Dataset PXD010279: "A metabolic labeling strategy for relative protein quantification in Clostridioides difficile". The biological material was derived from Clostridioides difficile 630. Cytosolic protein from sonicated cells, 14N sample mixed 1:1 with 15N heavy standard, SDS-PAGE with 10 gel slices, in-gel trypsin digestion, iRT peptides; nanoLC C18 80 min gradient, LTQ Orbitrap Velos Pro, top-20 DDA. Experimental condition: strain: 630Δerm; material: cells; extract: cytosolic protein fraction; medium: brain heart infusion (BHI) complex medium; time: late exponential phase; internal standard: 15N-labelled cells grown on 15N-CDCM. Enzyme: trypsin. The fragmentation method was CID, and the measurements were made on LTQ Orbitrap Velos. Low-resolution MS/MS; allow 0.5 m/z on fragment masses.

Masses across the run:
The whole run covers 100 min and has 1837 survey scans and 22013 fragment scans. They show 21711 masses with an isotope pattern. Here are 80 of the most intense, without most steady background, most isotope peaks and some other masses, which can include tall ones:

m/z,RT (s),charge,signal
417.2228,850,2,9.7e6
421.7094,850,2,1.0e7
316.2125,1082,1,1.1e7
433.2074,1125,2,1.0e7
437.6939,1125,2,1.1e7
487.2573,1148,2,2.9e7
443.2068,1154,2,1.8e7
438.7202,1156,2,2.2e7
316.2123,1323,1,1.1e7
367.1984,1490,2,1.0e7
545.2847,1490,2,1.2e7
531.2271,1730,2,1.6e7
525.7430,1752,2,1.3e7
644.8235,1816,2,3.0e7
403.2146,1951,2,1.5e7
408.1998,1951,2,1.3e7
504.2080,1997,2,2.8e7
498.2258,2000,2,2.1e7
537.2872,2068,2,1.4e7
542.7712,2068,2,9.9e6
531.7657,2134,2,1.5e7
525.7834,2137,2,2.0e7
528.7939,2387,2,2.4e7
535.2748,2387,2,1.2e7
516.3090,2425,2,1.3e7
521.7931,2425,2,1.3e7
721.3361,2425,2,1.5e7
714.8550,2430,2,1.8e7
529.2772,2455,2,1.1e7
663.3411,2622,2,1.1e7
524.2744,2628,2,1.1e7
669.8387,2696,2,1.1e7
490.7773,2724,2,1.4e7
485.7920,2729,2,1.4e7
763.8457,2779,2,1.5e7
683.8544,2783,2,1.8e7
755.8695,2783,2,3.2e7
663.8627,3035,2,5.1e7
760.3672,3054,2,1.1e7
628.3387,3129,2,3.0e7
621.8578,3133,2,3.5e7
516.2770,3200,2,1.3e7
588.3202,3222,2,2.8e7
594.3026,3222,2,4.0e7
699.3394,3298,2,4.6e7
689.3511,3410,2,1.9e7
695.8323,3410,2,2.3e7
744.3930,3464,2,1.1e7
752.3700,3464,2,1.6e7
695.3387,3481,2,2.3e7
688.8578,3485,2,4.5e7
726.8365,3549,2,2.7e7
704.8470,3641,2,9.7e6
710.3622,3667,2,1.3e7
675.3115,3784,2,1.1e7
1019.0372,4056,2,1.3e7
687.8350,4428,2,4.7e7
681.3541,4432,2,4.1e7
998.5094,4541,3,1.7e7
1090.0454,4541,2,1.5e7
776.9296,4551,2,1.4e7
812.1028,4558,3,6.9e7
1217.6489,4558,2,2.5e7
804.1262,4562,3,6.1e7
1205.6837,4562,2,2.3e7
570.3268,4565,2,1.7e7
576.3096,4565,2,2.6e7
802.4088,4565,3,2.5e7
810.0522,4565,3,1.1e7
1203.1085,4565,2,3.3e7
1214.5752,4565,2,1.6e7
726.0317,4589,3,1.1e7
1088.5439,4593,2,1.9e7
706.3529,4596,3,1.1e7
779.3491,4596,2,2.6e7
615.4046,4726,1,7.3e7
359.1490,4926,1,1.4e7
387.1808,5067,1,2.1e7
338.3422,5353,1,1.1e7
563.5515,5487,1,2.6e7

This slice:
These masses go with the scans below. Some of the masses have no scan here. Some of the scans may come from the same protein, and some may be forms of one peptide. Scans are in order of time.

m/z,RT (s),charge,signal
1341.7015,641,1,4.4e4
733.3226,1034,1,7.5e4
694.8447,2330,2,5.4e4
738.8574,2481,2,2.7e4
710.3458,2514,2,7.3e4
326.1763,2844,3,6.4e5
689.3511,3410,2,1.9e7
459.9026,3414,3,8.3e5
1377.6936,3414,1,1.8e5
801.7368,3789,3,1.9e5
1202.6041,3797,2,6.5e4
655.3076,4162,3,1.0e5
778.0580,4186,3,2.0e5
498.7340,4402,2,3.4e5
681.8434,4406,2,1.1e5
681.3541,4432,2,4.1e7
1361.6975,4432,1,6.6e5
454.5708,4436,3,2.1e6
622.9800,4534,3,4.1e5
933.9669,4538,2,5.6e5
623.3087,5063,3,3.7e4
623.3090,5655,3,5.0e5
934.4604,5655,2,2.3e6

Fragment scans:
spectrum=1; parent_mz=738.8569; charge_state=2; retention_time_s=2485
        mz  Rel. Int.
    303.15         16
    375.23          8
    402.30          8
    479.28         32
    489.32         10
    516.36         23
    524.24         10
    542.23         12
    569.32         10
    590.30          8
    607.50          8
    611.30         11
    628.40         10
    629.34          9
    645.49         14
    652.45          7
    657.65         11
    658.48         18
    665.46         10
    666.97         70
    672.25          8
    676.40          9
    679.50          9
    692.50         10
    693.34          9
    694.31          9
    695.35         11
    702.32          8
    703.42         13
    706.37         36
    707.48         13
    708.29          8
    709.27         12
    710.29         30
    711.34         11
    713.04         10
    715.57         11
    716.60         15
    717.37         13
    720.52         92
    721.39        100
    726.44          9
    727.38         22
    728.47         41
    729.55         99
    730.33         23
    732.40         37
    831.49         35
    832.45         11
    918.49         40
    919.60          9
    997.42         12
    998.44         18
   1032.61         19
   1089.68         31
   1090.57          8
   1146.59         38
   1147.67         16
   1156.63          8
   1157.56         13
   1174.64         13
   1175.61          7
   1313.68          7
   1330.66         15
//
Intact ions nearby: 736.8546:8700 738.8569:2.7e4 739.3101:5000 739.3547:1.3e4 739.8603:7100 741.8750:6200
Interpretation: GSWGGNSVSENVGVK - confident
From: Aldehyde-alcohol dehydrogenase (adhE_1, A0AB74Q8D4)
Marked peaks: 402.30 -> y4 | 516.36 -> y5 | 645.49 -> y6 | 732.40 -> y7 | 831.49 -> y8 | 918.49 -> y9 | 1032.61 -> y10 | 1089.68 -> y11 | 1146.59 -> y12 | 666.97 -> y13²⁺ | 710.29 -> y14²⁺ | 1174.64 -> b12 | 1330.66 -> b14 | 628.40 -> y6-NH3 | 542.23 -> b6-NH3 | 727.38 -> b8-H2O | 1156.63 -> b12-H2O | 1157.56 -> b12-NH3 | 1313.68 -> b14-NH3 | 303.15 -> a3 or y3 | 729.55 -> p-H2O²⁺ | 919.60 -> y9 isotope | 1090.57 -> y11 isotope | 1147.67 -> y12 isotope | 1175.61 -> b12 isotope

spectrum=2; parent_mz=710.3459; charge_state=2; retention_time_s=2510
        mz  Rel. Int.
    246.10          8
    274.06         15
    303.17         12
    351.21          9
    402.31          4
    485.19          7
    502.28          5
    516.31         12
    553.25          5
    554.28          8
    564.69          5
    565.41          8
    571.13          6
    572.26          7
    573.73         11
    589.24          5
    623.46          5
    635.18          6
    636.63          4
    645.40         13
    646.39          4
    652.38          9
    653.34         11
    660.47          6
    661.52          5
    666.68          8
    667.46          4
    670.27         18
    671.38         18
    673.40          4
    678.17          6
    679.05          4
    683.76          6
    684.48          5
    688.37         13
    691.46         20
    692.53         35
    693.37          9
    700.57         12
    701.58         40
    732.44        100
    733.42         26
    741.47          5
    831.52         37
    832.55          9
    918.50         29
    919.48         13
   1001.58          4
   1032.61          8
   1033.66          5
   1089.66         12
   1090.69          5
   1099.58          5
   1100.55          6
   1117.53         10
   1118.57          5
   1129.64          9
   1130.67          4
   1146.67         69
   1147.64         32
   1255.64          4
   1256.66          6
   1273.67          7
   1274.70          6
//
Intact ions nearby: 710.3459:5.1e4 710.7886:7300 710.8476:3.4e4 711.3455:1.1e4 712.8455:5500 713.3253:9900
Against scan 1, the neutral mass is about 57.02 Da lighter. Shared peaks include that scan's y5, y6, y7, y8, y9, y10, y11 and y12. Shifted by that mass: scan 1's b12 to 1117.53 (b11 here), b14 to 1273.67 (b13 here).
Interpretation: SWGGNSVSENVGVK - confident
From: Aldehyde-alcohol dehydrogenase (adhE_1, A0AB74Q8D4)
Marked peaks: 402.31 -> y4 | 516.31 -> y5 | 645.40 -> y6 | 732.44 -> y7 | 831.52 -> y8 | 918.50 -> y9 | 1032.61 -> y10 | 1089.66 -> y11 | 1146.67 -> y12 | 573.73 -> y12²⁺ | 274.06 -> b2 | 502.28 -> b5 | 589.24 -> b6 | 688.37 -> b7 | 1117.53 -> b11 | 1273.67 -> b13 | 1129.64 -> y12-NH3 | 485.19 -> b5-NH3 | 571.13 -> b6-H2O | 572.26 -> b6-NH3 | 670.27 -> b7-H2O | 1001.58 -> b10-NH3 | 1099.58 -> b11-H2O | 1100.55 -> b11-NH3 | 1255.64 -> b13-H2O | 1256.66 -> b13-NH3 | 246.10 -> a2 or y2 | 303.17 -> a3 or y3 | 701.58 -> p-H2O²⁺ | 646.39 -> y6 isotope | 733.42 -> y7 isotope | 832.55 -> y8 isotope | 919.48 -> y9 isotope | 1033.66 -> y10 isotope | 1090.69 -> y11 isotope | 1118.57 -> b11 isotope | 1130.67 -> y12-NH3 isotope | 1147.64 -> y12 isotope | 1274.70 -> b13 isotope

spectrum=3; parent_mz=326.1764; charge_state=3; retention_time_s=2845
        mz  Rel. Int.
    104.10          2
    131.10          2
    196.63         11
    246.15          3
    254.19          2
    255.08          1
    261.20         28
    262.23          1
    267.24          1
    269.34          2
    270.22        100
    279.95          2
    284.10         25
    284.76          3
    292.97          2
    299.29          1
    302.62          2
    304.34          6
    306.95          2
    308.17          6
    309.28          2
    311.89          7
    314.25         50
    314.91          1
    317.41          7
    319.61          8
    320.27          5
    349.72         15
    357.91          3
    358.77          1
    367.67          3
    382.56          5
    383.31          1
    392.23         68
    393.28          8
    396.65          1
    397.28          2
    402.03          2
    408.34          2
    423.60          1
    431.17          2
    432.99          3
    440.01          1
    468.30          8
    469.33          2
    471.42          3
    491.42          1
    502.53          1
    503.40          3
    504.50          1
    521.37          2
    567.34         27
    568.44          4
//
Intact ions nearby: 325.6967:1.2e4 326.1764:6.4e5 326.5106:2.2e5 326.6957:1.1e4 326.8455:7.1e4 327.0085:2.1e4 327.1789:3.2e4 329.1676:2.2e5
Interpretation: ELKDVMNK - tentative
From: Aldehyde-alcohol dehydrogenase (adhE_1, A0AB74Q8D4), if the peptide is right
Marked peaks: 261.20 -> y2 | 392.23 -> y3 | 196.63 -> y3²⁺ | 246.15 -> y4²⁺ | 367.67 -> y6²⁺ | 468.30 -> b4-H2O | 567.34 -> b5-H2O | 284.10 -> b5-H2O²⁺ | 349.72 -> b6-H2O²⁺ | 104.10 -> Imm-M | 393.28 -> y3 isotope | 469.33 -> b4-H2O isotope | 568.44 -> b5-H2O isotope

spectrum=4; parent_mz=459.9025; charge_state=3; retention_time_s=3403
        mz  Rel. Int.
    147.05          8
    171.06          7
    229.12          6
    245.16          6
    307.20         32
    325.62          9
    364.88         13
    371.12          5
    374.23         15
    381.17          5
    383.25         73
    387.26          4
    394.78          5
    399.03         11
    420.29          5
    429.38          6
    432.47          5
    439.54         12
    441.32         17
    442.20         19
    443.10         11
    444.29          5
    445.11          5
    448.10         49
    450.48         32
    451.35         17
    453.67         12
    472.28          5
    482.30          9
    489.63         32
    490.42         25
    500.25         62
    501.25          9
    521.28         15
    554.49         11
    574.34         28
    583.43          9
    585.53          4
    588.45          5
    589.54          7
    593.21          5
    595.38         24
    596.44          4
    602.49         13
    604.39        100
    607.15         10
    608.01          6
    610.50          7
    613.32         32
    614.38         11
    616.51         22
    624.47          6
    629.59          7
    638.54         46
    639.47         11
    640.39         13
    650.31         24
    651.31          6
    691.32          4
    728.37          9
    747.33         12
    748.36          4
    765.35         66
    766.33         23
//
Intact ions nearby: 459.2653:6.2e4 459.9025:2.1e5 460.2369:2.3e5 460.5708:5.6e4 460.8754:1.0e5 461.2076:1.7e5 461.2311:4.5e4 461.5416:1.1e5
Interpretation: AVTDLLDEM(ox)NIK - confident
From: Aldehyde-alcohol dehydrogenase (adhE_1, A0AB74Q8D4)
Marked peaks: 147.05 -> y1 | 374.23 -> y3 | 521.28 -> y4 | 650.31 -> y5 | 325.62 -> y5²⁺ | 765.35 -> y6 | 383.25 -> y6²⁺ | 604.39 -> y10²⁺ | 171.06 -> b2 | 387.26 -> b4 | 500.25 -> b5 | 613.32 -> b6 | 307.20 -> b6²⁺ | 728.37 -> b7 | 364.88 -> b7²⁺ | 429.38 -> b8²⁺ | 616.51 -> b11²⁺ | 747.33 -> y6-H2O | 482.30 -> b5-H2O | 420.29 -> b8-H2O²⁺ | 472.28 -> a5 | 595.38 -> b6-H2O or y10-H2O²⁺ | 501.25 -> b5 isotope | 614.38 -> b6 isotope | 651.31 -> y5 isotope | 748.36 -> y6-H2O isotope | 766.33 -> y6 isotope

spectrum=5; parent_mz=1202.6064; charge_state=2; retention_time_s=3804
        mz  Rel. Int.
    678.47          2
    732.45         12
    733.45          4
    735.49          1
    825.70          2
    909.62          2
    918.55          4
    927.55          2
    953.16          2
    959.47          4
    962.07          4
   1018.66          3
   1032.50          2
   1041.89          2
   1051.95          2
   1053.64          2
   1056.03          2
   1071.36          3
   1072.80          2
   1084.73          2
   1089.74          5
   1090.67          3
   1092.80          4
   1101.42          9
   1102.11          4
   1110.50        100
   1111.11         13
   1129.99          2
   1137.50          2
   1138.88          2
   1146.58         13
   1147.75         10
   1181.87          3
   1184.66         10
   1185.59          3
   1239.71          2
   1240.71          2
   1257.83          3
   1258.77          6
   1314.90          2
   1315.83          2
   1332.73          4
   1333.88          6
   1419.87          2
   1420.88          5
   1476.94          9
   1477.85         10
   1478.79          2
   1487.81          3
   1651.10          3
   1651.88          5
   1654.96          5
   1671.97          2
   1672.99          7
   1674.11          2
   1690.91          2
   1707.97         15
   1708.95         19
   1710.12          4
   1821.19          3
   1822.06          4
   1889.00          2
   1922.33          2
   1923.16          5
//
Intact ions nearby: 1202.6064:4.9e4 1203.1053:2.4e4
Interpretation: LAPSLTLGC(pam)GSWGGNSVSENVGVK as its M+1 isotope - fairly confident; alternatively LAPSLTLGC(pam)GSWGGN(deam)SVSENVGVK - doubtful
The 1 Da shift has two readings: isotope or deamidation.
From: Aldehyde-alcohol dehydrogenase (adhE_1, A0AB74Q8D4)
Marked peaks for the first candidate: 732.45 -> y7 | 918.55 -> y9 | 1089.74 -> y11 | 1146.58 -> y12 | 1332.73 -> y13 | 1476.94 -> y15 | 1707.97 -> y17 | 1110.50 -> y22²⁺ | 927.55 -> b9 | 1257.83 -> b12 | 1671.97 -> b17 | 1690.91 -> y17-NH3 | 1101.42 -> y22-H2O²⁺ | 678.47 -> b7-H2O | 1239.71 -> b12-H2O | 1654.96 -> b17-NH3 | 733.45 -> y7 isotope | 1090.67 -> y11 isotope | 1147.75 -> y12 isotope | 1240.71 -> b12-H2O isotope | 1477.85 -> y15 isotope | 1708.95 -> y17 isotope

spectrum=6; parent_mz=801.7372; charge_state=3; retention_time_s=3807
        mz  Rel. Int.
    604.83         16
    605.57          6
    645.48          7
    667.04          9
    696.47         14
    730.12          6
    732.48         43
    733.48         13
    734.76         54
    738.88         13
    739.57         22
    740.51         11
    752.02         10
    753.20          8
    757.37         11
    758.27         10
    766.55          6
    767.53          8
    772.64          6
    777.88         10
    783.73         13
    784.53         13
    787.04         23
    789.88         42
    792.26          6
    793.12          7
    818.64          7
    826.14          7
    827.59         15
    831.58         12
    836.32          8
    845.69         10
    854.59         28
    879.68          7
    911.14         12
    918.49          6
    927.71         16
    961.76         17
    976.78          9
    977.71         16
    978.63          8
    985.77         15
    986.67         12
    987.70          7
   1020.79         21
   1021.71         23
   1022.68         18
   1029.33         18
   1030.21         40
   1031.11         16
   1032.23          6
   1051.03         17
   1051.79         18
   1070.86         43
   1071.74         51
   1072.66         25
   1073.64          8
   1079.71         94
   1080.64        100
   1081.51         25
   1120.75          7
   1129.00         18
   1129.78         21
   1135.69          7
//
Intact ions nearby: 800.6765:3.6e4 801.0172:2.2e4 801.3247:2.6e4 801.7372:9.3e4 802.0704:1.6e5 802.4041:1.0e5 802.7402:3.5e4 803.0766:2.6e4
Compared with scan 1, this peptide measures about 926.49 Da heavier. Recurring here: scan 1's y6, y7, y8, y9 and y13²⁺.
Interpretation: LAPSLTLGC(pam)GSWGGNSVSENVGVK - fairly confident
From: Aldehyde-alcohol dehydrogenase (adhE_1, A0AB74Q8D4)
Marked peaks: 645.48 -> y6 | 732.48 -> y7 | 831.58 -> y8 | 918.49 -> y9 | 667.04 -> y13²⁺ | 826.14 -> y16²⁺ | 854.59 -> y17²⁺ | 911.14 -> y18²⁺ | 961.76 -> y19²⁺ | 696.47 -> b7 | 927.71 -> b9 | 1071.74 -> b11 | 787.04 -> b16²⁺ | 1079.71 -> b22²⁺ | 730.12 -> y15-H2O²⁺ | 734.76 -> b15-H2O²⁺ | 1070.86 -> b22-H2O²⁺ | 733.48 -> y7 isotope | 1072.66 -> b11 isotope

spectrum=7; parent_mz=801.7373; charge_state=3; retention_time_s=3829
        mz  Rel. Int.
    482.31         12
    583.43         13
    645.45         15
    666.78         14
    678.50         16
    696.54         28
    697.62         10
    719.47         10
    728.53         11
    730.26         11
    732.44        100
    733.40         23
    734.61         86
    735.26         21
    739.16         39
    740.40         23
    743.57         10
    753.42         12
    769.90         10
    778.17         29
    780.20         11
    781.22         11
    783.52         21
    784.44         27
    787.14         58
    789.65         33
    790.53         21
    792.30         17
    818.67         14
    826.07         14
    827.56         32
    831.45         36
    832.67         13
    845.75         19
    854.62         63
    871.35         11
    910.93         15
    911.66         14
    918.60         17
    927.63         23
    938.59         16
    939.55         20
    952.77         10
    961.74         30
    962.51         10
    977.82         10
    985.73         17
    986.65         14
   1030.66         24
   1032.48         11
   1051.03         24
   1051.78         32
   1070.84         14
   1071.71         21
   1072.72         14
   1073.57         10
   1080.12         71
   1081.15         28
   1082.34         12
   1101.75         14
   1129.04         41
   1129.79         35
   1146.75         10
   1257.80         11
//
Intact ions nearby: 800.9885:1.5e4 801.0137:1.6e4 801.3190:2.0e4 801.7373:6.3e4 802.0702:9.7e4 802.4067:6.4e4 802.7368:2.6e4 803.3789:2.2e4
The same precursor as scan 6 and at about the same time. Shared peaks include that scan's y6, y7, y8, y9, y16²⁺, y17²⁺, y18²⁺ and y19²⁺.
Interpretation: LAPSLTLGC(pam)GSWGGNSVSENVGVK - confident
From: Aldehyde-alcohol dehydrogenase (adhE_1, A0AB74Q8D4)
Marked peaks: 645.45 -> y6 | 732.44 -> y7 | 831.45 -> y8 | 918.60 -> y9 | 1032.48 -> y10 | 1146.75 -> y12 | 739.16 -> y15²⁺ | 826.07 -> y16²⁺ | 854.62 -> y17²⁺ | 910.93 -> y18²⁺ | 961.74 -> y19²⁺ | 482.31 -> b5 | 583.43 -> b6 | 696.54 -> b7 | 753.42 -> b8 | 927.63 -> b9 | 1257.80 -> b12 | 743.57 -> b15²⁺ | 787.14 -> b16²⁺ | 1051.03 -> b21²⁺ | 1129.04 -> b23²⁺ | 678.50 -> b7-H2O | 734.61 -> b15-H2O²⁺ | 827.56 -> b17-H2O²⁺ | 1071.71 -> b11 or y11-H2O | 697.62 -> b7 isotope | 733.40 -> y7 isotope

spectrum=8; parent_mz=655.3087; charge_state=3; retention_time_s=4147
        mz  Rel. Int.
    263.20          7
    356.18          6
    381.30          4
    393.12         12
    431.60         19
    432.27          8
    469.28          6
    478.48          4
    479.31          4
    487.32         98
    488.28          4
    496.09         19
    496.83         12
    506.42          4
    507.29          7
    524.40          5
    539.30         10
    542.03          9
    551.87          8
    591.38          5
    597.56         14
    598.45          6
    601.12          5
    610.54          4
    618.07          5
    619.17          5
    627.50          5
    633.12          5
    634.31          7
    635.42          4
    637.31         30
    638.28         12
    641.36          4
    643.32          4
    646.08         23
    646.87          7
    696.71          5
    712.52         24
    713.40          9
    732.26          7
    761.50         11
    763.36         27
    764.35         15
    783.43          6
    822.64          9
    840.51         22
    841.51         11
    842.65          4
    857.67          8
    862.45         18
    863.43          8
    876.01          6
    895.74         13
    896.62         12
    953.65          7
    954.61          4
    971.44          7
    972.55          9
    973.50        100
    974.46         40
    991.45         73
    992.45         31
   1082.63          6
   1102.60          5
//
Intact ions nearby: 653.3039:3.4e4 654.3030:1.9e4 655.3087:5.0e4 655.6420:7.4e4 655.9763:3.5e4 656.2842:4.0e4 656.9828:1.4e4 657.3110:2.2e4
Interpretation: HTTFFEVEPDPTLECAK - confident
From: Aldehyde-alcohol dehydrogenase (adhE_1, A0AB74Q8D4)
Marked peaks: 761.50 -> y7 | 381.30 -> y7²⁺ | 973.50 -> y9 | 1102.60 -> y10 | 551.87 -> y10²⁺ | 634.31 -> b5 | 763.36 -> b6 | 862.45 -> b7 | 431.60 -> b7²⁺ | 991.45 -> b8 | 496.09 -> b8²⁺ | 822.64 -> b14²⁺ | 469.28 -> b4-H2O | 487.32 -> y9²⁺ or b4 | 764.35 -> b6 isotope | 974.46 -> y9 isotope | 992.45 -> b8 isotope

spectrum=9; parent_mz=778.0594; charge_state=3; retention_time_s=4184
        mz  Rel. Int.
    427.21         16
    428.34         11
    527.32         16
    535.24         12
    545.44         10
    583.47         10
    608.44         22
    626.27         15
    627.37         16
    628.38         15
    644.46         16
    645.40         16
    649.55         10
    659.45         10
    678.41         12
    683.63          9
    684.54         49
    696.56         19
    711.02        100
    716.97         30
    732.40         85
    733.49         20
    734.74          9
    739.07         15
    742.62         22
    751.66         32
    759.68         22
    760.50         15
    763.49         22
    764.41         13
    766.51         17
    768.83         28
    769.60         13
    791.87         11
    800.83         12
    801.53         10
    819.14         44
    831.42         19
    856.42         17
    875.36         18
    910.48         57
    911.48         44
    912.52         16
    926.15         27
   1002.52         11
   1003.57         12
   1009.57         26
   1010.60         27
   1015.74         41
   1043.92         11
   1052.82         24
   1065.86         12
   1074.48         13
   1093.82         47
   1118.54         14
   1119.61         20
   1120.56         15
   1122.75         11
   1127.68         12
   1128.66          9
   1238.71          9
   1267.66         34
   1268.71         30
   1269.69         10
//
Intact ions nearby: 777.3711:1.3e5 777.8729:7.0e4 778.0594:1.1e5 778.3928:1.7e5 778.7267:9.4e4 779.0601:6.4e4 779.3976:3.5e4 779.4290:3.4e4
Relative to scan 6, the neutral mass is about 71.03 Da lighter. Recurring here: scan 6's b7, y7 and y8. Moved by the same mass, divided by the ion's charge: that scan's b9 to 856.42, b16²⁺ to 751.66, b22²⁺ to 1043.92, y17²⁺ to 819.14, y18²⁺ to 875.36.
Interpretation: LAPSLTLGCGSWGGNSVSENVGVK - fairly confident
From: Aldehyde-alcohol dehydrogenase (adhE_1, A0AB74Q8D4)
Marked peaks: 732.40 -> y7 | 831.42 -> y8 | 545.44 -> y11²⁺ | 739.07 -> y15²⁺ | 819.14 -> y17²⁺ | 875.36 -> y18²⁺ | 926.15 -> y19²⁺ | 1074.48 -> y22²⁺ | 583.47 -> b6 | 696.56 -> b7 | 856.42 -> b9 | 751.66 -> b16²⁺ | 800.83 -> b17²⁺ | 1015.74 -> b21²⁺ | 1043.92 -> b22²⁺ | 1093.82 -> b23²⁺ | 627.37 -> y6-H2O | 678.41 -> b7-H2O | 733.49 -> y7 isotope

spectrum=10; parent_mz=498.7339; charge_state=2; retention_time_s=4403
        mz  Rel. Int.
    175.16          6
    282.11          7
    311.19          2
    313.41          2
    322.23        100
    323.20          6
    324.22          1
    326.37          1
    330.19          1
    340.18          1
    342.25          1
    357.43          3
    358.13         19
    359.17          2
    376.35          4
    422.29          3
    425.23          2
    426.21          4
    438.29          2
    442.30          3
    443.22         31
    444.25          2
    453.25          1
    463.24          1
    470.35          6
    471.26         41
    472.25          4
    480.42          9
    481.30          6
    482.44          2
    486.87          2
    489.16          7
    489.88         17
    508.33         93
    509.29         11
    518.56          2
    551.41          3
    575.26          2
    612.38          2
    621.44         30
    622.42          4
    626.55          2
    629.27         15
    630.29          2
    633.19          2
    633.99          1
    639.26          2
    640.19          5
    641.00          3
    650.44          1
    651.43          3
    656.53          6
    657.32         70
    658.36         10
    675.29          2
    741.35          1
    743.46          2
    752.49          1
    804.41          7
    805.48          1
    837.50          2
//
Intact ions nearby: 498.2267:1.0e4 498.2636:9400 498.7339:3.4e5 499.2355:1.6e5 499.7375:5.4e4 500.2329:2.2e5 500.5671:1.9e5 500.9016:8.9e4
Interpretation: EN(deam)MLWFR - confident
From: Aldehyde-alcohol dehydrogenase (adhE_1, A0AB74Q8D4)
Marked peaks: 175.16 -> y1 | 322.23 -> y2 | 508.33 -> y3 | 621.44 -> y4 | 489.16 -> b4 | 675.29 -> b5 | 358.13 -> b3-H2O | 471.26 -> b4-H2O | 657.32 -> b5-H2O | 804.41 -> b6-H2O | 489.88 -> p-H2O²⁺ | 509.29 -> y3 isotope | 622.42 -> y4 isotope | 658.36 -> b5-H2O isotope | 805.48 -> b6-H2O isotope

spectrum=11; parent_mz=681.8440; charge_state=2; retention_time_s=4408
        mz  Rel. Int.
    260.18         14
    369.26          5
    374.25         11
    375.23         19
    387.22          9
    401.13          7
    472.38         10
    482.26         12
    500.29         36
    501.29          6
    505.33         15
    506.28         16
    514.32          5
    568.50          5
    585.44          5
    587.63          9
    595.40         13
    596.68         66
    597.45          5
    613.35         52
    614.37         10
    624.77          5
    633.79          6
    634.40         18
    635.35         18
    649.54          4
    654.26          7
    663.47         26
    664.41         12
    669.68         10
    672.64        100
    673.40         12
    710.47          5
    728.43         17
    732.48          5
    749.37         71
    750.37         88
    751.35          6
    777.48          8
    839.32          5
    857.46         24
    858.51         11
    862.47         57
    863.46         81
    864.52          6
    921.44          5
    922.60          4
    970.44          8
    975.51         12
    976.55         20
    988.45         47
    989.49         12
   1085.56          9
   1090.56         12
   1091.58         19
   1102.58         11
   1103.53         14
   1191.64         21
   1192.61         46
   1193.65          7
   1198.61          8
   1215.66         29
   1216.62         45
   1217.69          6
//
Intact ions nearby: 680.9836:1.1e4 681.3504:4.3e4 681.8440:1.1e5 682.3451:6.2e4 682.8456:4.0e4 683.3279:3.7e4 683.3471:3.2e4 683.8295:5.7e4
Compared with scan 4, the neutral mass is about 15.01 Da lighter. Shared peaks include that scan's b4, b5, b6 and b7. Moved by the same mass, divided by the ion's charge: that scan's y4 to 506.28, y5 to 635.35, y6 to 750.37, y10²⁺ to 596.68.
Interpretation: AVTDLLDEMN(deam)IK - confident
From: Aldehyde-alcohol dehydrogenase (adhE_1, A0AB74Q8D4)
Marked peaks: 260.18 -> y2 | 375.23 -> y3 | 506.28 -> y4 | 635.35 -> y5 | 750.37 -> y6 | 863.46 -> y7 | 976.55 -> y8 | 1091.58 -> y9 | 1192.61 -> y10 | 596.68 -> y10²⁺ | 387.22 -> b4 | 500.29 -> b5 | 613.35 -> b6 | 728.43 -> b7 | 857.46 -> b8 | 988.45 -> b9 | 1103.53 -> b10 | 1216.62 -> b11 | 732.48 -> y6-H2O | 369.26 -> b4-H2O | 482.26 -> b5-H2O | 595.40 -> b6-H2O | 710.47 -> b7-H2O | 839.32 -> b8-H2O | 970.44 -> b9-H2O | 1085.56 -> b10-H2O | 1198.61 -> b11-H2O | 472.38 -> a5 | 585.44 -> a6 | 672.64 -> p-H2O²⁺ | 501.29 -> b5 isotope | 614.37 -> b6 isotope | 751.35 -> y6 isotope | 858.51 -> b8 isotope | 864.52 -> y7 isotope | 989.49 -> b9 isotope | 1193.65 -> y10 isotope | 1217.69 -> b11 isotope

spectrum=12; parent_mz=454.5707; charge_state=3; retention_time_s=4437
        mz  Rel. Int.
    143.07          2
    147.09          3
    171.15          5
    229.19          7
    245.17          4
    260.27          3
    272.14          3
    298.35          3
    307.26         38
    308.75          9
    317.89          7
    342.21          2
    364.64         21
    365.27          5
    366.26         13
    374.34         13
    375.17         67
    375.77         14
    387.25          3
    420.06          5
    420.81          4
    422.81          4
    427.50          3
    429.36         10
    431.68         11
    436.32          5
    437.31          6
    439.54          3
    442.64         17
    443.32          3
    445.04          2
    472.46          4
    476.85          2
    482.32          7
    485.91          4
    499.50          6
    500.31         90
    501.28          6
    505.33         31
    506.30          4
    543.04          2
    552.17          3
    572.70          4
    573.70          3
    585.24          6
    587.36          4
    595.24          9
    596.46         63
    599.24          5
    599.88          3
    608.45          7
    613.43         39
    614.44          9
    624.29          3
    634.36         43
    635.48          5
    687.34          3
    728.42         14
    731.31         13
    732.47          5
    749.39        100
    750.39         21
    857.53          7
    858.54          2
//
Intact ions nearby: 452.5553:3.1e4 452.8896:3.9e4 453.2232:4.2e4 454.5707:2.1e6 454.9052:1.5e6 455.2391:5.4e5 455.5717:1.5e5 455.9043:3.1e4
Against scan 11, the neutral mass is about 0.98 Da lighter. The peaks in common include scan 11's b4, b5, b6, b7, b8, y2 and y10²⁺.
Interpretation: AVTDLLDEMNIK - confident
From: Aldehyde-alcohol dehydrogenase (adhE_1, A0AB74Q8D4)
Marked peaks: 147.09 -> y1 | 260.27 -> y2 | 374.34 -> y3 | 505.33 -> y4 | 634.36 -> y5 | 749.39 -> y6 | 375.17 -> y6²⁺ | 431.68 -> y7²⁺ | 596.46 -> y10²⁺ | 171.15 -> b2 | 272.14 -> b3 | 387.25 -> b4 | 500.31 -> b5 | 613.43 -> b6 | 307.26 -> b6²⁺ | 728.42 -> b7 | 364.64 -> b7²⁺ | 857.53 -> b8 | 429.36 -> b8²⁺ | 366.26 -> y6-H2O²⁺ | 482.32 -> b5-H2O | 501.28 -> b5 isotope | 506.30 -> y4 isotope | 614.44 -> b6 isotope | 635.48 -> y5 isotope | 750.39 -> y6 isotope | 858.54 -> b8 isotope

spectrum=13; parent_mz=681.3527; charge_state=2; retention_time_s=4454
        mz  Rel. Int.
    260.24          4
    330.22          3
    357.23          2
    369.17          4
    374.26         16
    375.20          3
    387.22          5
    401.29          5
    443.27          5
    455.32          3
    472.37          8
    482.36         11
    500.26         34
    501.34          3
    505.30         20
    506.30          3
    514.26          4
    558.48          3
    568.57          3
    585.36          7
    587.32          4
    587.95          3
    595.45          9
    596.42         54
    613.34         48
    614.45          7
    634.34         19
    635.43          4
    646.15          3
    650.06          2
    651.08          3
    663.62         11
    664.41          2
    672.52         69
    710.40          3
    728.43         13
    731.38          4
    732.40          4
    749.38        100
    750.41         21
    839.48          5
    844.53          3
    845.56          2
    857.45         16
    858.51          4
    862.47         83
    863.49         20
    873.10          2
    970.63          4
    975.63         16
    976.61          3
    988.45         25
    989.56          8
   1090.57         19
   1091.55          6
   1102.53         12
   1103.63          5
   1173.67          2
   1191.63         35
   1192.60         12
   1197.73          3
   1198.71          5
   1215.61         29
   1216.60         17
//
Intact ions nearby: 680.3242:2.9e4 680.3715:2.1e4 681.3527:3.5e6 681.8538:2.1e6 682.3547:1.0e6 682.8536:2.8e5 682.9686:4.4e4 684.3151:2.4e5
Same neutral mass as scan 12, at another charge and at about the same time. Shared peaks include scan 12's b7, b8, y2, y3, y4, y5, y6 and y10²⁺.
Interpretation: AVTDLLDEMNIK - confident
From: Aldehyde-alcohol dehydrogenase (adhE_1, A0AB74Q8D4)
Marked peaks: 260.24 -> y2 | 374.26 -> y3 | 505.30 -> y4 | 634.34 -> y5 | 749.38 -> y6 | 862.47 -> y7 | 975.63 -> y8 | 1090.57 -> y9 | 1191.63 -> y10 | 596.42 -> y10²⁺ | 387.22 -> b4 | 500.26 -> b5 | 613.34 -> b6 | 728.43 -> b7 | 857.45 -> b8 | 988.45 -> b9 | 1102.53 -> b10 | 1215.61 -> b11 | 357.23 -> y3-NH3 | 731.38 -> y6-H2O | 844.53 -> y7-H2O | 1173.67 -> y10-H2O | 369.17 -> b4-H2O | 482.36 -> b5-H2O | 595.45 -> b6-H2O | 710.40 -> b7-H2O | 839.48 -> b8-H2O | 970.63 -> b9-H2O | 1197.73 -> b11-H2O | 1198.71 -> b11-NH3 | 472.37 -> a5 | 585.36 -> a6 | 672.52 -> p-H2O²⁺ | 501.34 -> b5 isotope | 506.30 -> y4 isotope | 614.45 -> b6 isotope | 635.43 -> y5 isotope | 750.41 -> y6 isotope | 858.51 -> b8 isotope | 863.49 -> y7 isotope | 976.61 -> y8 isotope | 989.56 -> b9 isotope | 1091.55 -> y9 isotope | 1103.63 -> b10 isotope | 1192.60 -> y10 isotope | 1216.60 -> b11 isotope

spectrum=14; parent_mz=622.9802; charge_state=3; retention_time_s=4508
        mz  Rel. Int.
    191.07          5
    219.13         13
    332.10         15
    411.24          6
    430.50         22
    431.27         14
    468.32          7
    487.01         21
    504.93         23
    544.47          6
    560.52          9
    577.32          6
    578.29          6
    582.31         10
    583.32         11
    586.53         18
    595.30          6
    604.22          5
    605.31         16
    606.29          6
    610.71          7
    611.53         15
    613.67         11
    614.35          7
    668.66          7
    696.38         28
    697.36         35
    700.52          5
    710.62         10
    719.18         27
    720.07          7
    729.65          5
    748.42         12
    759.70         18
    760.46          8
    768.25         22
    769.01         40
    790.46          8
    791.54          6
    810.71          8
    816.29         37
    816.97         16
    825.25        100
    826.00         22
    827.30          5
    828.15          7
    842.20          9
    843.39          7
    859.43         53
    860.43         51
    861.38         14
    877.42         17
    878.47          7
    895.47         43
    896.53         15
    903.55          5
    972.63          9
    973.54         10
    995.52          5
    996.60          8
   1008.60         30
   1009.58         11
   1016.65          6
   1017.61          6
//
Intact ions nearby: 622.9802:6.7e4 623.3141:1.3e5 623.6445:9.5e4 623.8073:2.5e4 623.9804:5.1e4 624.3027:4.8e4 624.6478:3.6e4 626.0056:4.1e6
Interpretation: AFIVTDTFLYNNGYTK - confident
From: Aldehyde-alcohol dehydrogenase (adhE_1, A0AB74Q8D4)
Marked peaks: 411.24 -> y3 | 468.32 -> y4 | 582.31 -> y5 | 696.38 -> y6 | 859.43 -> y7 | 430.50 -> y7²⁺ | 972.63 -> y8 | 487.01 -> y8²⁺ | 560.52 -> y9²⁺ | 719.18 -> y12²⁺ | 768.25 -> y13²⁺ | 825.25 -> y14²⁺ | 219.13 -> b2 | 332.10 -> b3 | 748.42 -> b7 | 895.47 -> b8 | 1008.60 -> b9 | 504.93 -> b9²⁺ | 586.53 -> b10²⁺ | 700.52 -> b12²⁺ | 810.71 -> b14²⁺ | 577.32 -> b10-H2O²⁺ | 191.07 -> a2 | 896.53 -> b8 isotope | 1009.58 -> b9 isotope

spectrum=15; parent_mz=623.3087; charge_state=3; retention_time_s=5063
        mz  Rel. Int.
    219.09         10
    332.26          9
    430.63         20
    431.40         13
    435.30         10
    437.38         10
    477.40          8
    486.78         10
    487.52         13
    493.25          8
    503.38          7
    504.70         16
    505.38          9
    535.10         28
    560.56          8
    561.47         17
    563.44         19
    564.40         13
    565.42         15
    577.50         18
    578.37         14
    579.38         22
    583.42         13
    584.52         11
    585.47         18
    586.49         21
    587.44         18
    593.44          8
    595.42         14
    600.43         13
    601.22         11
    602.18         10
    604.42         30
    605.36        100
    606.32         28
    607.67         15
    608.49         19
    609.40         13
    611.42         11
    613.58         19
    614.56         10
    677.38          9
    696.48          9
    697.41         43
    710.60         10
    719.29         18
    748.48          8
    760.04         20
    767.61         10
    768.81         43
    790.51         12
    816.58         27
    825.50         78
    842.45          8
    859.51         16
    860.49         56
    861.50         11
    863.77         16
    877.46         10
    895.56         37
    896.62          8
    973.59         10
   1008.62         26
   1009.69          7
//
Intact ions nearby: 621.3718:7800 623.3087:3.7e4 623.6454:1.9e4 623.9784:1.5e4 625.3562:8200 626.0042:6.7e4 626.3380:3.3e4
Relative to scan 14, the neutral mass is about 0.99 Da heavier. Recurring here: scan 14's b2, b3, b7, b8, b9, b10²⁺, y12²⁺ and y14²⁺.
Interpretation: AFIVTDTFLYNN(deam)GYTK - fairly confident; alternatively AFIVTDTFLYN(deam)NGYTK - doubtful
These differ only in where the modification sits.
From: Aldehyde-alcohol dehydrogenase (adhE_1, A0AB74Q8D4)
Marked peaks for the first candidate: 583.42 -> y5 | 697.41 -> y6 | 860.49 -> y7 | 973.59 -> y8 | 487.52 -> y8²⁺ | 611.42 -> y10²⁺ | 719.29 -> y12²⁺ | 768.81 -> y13²⁺ | 825.50 -> y14²⁺ | 219.09 -> b2 | 332.26 -> b3 | 748.48 -> b7 | 895.56 -> b8 | 1008.62 -> b9 | 586.49 -> b10²⁺ | 842.45 -> y7-H2O | 896.62 -> b8 isotope | 1009.69 -> b9 isotope

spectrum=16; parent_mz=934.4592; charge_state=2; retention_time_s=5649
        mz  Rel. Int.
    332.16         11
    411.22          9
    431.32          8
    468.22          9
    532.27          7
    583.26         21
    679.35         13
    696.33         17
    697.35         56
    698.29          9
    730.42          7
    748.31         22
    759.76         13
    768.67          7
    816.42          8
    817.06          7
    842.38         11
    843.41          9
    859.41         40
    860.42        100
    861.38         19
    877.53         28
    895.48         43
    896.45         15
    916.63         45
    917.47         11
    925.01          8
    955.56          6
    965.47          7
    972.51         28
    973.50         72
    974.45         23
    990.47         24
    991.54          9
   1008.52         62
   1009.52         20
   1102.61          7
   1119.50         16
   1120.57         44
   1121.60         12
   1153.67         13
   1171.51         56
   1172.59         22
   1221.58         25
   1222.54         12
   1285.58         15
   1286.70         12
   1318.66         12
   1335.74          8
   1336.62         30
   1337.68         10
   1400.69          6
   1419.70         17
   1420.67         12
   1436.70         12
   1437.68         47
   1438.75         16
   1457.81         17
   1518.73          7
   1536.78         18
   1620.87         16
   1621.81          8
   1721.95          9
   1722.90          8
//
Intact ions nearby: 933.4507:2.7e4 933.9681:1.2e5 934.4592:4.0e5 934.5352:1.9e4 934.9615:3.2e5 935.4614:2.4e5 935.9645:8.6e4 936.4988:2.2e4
Same neutral mass as scan 15, in a different charge state, but 10 min later. Shared peaks include scan 15's b3, b7, b8, b9, y5, y6, y7 and y8.
Interpretation: AFIVTDTFLYNN(deam)GYTK - confident
From: Aldehyde-alcohol dehydrogenase (adhE_1, A0AB74Q8D4)
Marked peaks: 411.22 -> y3 | 468.22 -> y4 | 583.26 -> y5 | 697.35 -> y6 | 860.42 -> y7 | 973.50 -> y8 | 1120.57 -> y9 | 1221.58 -> y10 | 1336.62 -> y11 | 1437.68 -> y12 | 1536.78 -> y13 | 332.16 -> b3 | 431.32 -> b4 | 532.27 -> b5 | 748.31 -> b7 | 895.48 -> b8 | 1008.52 -> b9 | 1171.51 -> b10 | 1285.58 -> b11 | 1400.69 -> b12 | 1457.81 -> b13 | 1620.87 -> b14 | 1721.95 -> b15 | 679.35 -> y6-H2O | 842.38 -> y7-H2O | 955.56 -> y8-H2O | 1102.61 -> y9-H2O | 1318.66 -> y11-H2O | 1419.70 -> y12-H2O | 1518.73 -> y13-H2O | 816.42 -> y14-H2O²⁺ | 730.42 -> b7-H2O | 877.53 -> b8-H2O | 990.47 -> b9-H2O | 1153.67 -> b10-H2O | 698.29 -> y6 isotope | 861.38 -> y7 isotope | 896.45 -> b8 isotope | 974.45 -> y8 isotope | 991.54 -> b9-H2O isotope | 1009.52 -> b9 isotope | 1121.60 -> y9 isotope | 1172.59 -> b10 isotope | 1222.54 -> y10 isotope | 1286.70 -> b11 isotope | 1337.68 -> y11 isotope | 1438.75 -> y12 isotope | 1621.81 -> b14 isotope | 1722.90 -> b15 isotope

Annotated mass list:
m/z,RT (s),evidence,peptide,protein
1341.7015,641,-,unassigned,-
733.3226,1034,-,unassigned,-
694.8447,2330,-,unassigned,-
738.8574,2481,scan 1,GSWGGNSVSENVGVK,Aldehyde-alcohol dehydrogenase (A0AB74Q8D4)
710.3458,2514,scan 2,SWGGNSVSENVGVK,Aldehyde-alcohol dehydrogenase (A0AB74Q8D4)
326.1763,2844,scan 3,ELKDVMNK (only a guess),"Aldehyde-alcohol dehydrogenase (A0AB74Q8D4), if the peptide is right"
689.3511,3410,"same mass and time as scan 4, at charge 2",AVTDLLDEM(ox)NIK,Aldehyde-alcohol dehydrogenase (A0AB74Q8D4)
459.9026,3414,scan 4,AVTDLLDEM(ox)NIK,Aldehyde-alcohol dehydrogenase (A0AB74Q8D4)
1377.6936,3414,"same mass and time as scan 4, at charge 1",AVTDLLDEM(ox)NIK,Aldehyde-alcohol dehydrogenase (A0AB74Q8D4)
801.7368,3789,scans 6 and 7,LAPSLTLGC(pam)GSWGGNSVSENVGVK,Aldehyde-alcohol dehydrogenase (A0AB74Q8D4)
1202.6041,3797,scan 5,LAPSLTLGC(pam)GSWGGNSVSENVGVK as its M+1 isotope,Aldehyde-alcohol dehydrogenase (A0AB74Q8D4)
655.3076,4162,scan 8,HTTFFEVEPDPTLECAK,Aldehyde-alcohol dehydrogenase (A0AB74Q8D4)
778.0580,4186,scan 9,LAPSLTLGCGSWGGNSVSENVGVK,Aldehyde-alcohol dehydrogenase (A0AB74Q8D4)
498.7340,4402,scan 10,EN(deam)MLWFR,Aldehyde-alcohol dehydrogenase (A0AB74Q8D4)
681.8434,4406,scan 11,AVTDLLDEMN(deam)IK,Aldehyde-alcohol dehydrogenase (A0AB74Q8D4)
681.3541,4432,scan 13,AVTDLLDEMNIK,Aldehyde-alcohol dehydrogenase (A0AB74Q8D4)
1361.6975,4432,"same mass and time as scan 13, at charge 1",AVTDLLDEMNIK,Aldehyde-alcohol dehydrogenase (A0AB74Q8D4)
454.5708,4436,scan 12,AVTDLLDEMNIK,Aldehyde-alcohol dehydrogenase (A0AB74Q8D4)
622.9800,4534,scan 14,AFIVTDTFLYNNGYTK,Aldehyde-alcohol dehydrogenase (A0AB74Q8D4)
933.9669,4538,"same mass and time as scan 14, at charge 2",AFIVTDTFLYNNGYTK,Aldehyde-alcohol dehydrogenase (A0AB74Q8D4)
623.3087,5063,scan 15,AFIVTDTFLYNN(deam)GYTK (site uncertain),Aldehyde-alcohol dehydrogenase (A0AB74Q8D4)
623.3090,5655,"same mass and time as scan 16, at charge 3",AFIVTDTFLYNN(deam)GYTK,Aldehyde-alcohol dehydrogenase (A0AB74Q8D4)
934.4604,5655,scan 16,AFIVTDTFLYNN(deam)GYTK,Aldehyde-alcohol dehydrogenase (A0AB74Q8D4)

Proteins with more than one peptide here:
- Scans 1, 2, 4, 5, 6, 7, 8, 9, 10, 11, 12, 13, 14, 15 and 16: 7 peptides of Aldehyde-alcohol dehydrogenase (adhE_1, A0AB74Q8D4). These scans cover residues 433-456, 469-475 and 503-547 of its 884 residues. Scan 3 may belong here too.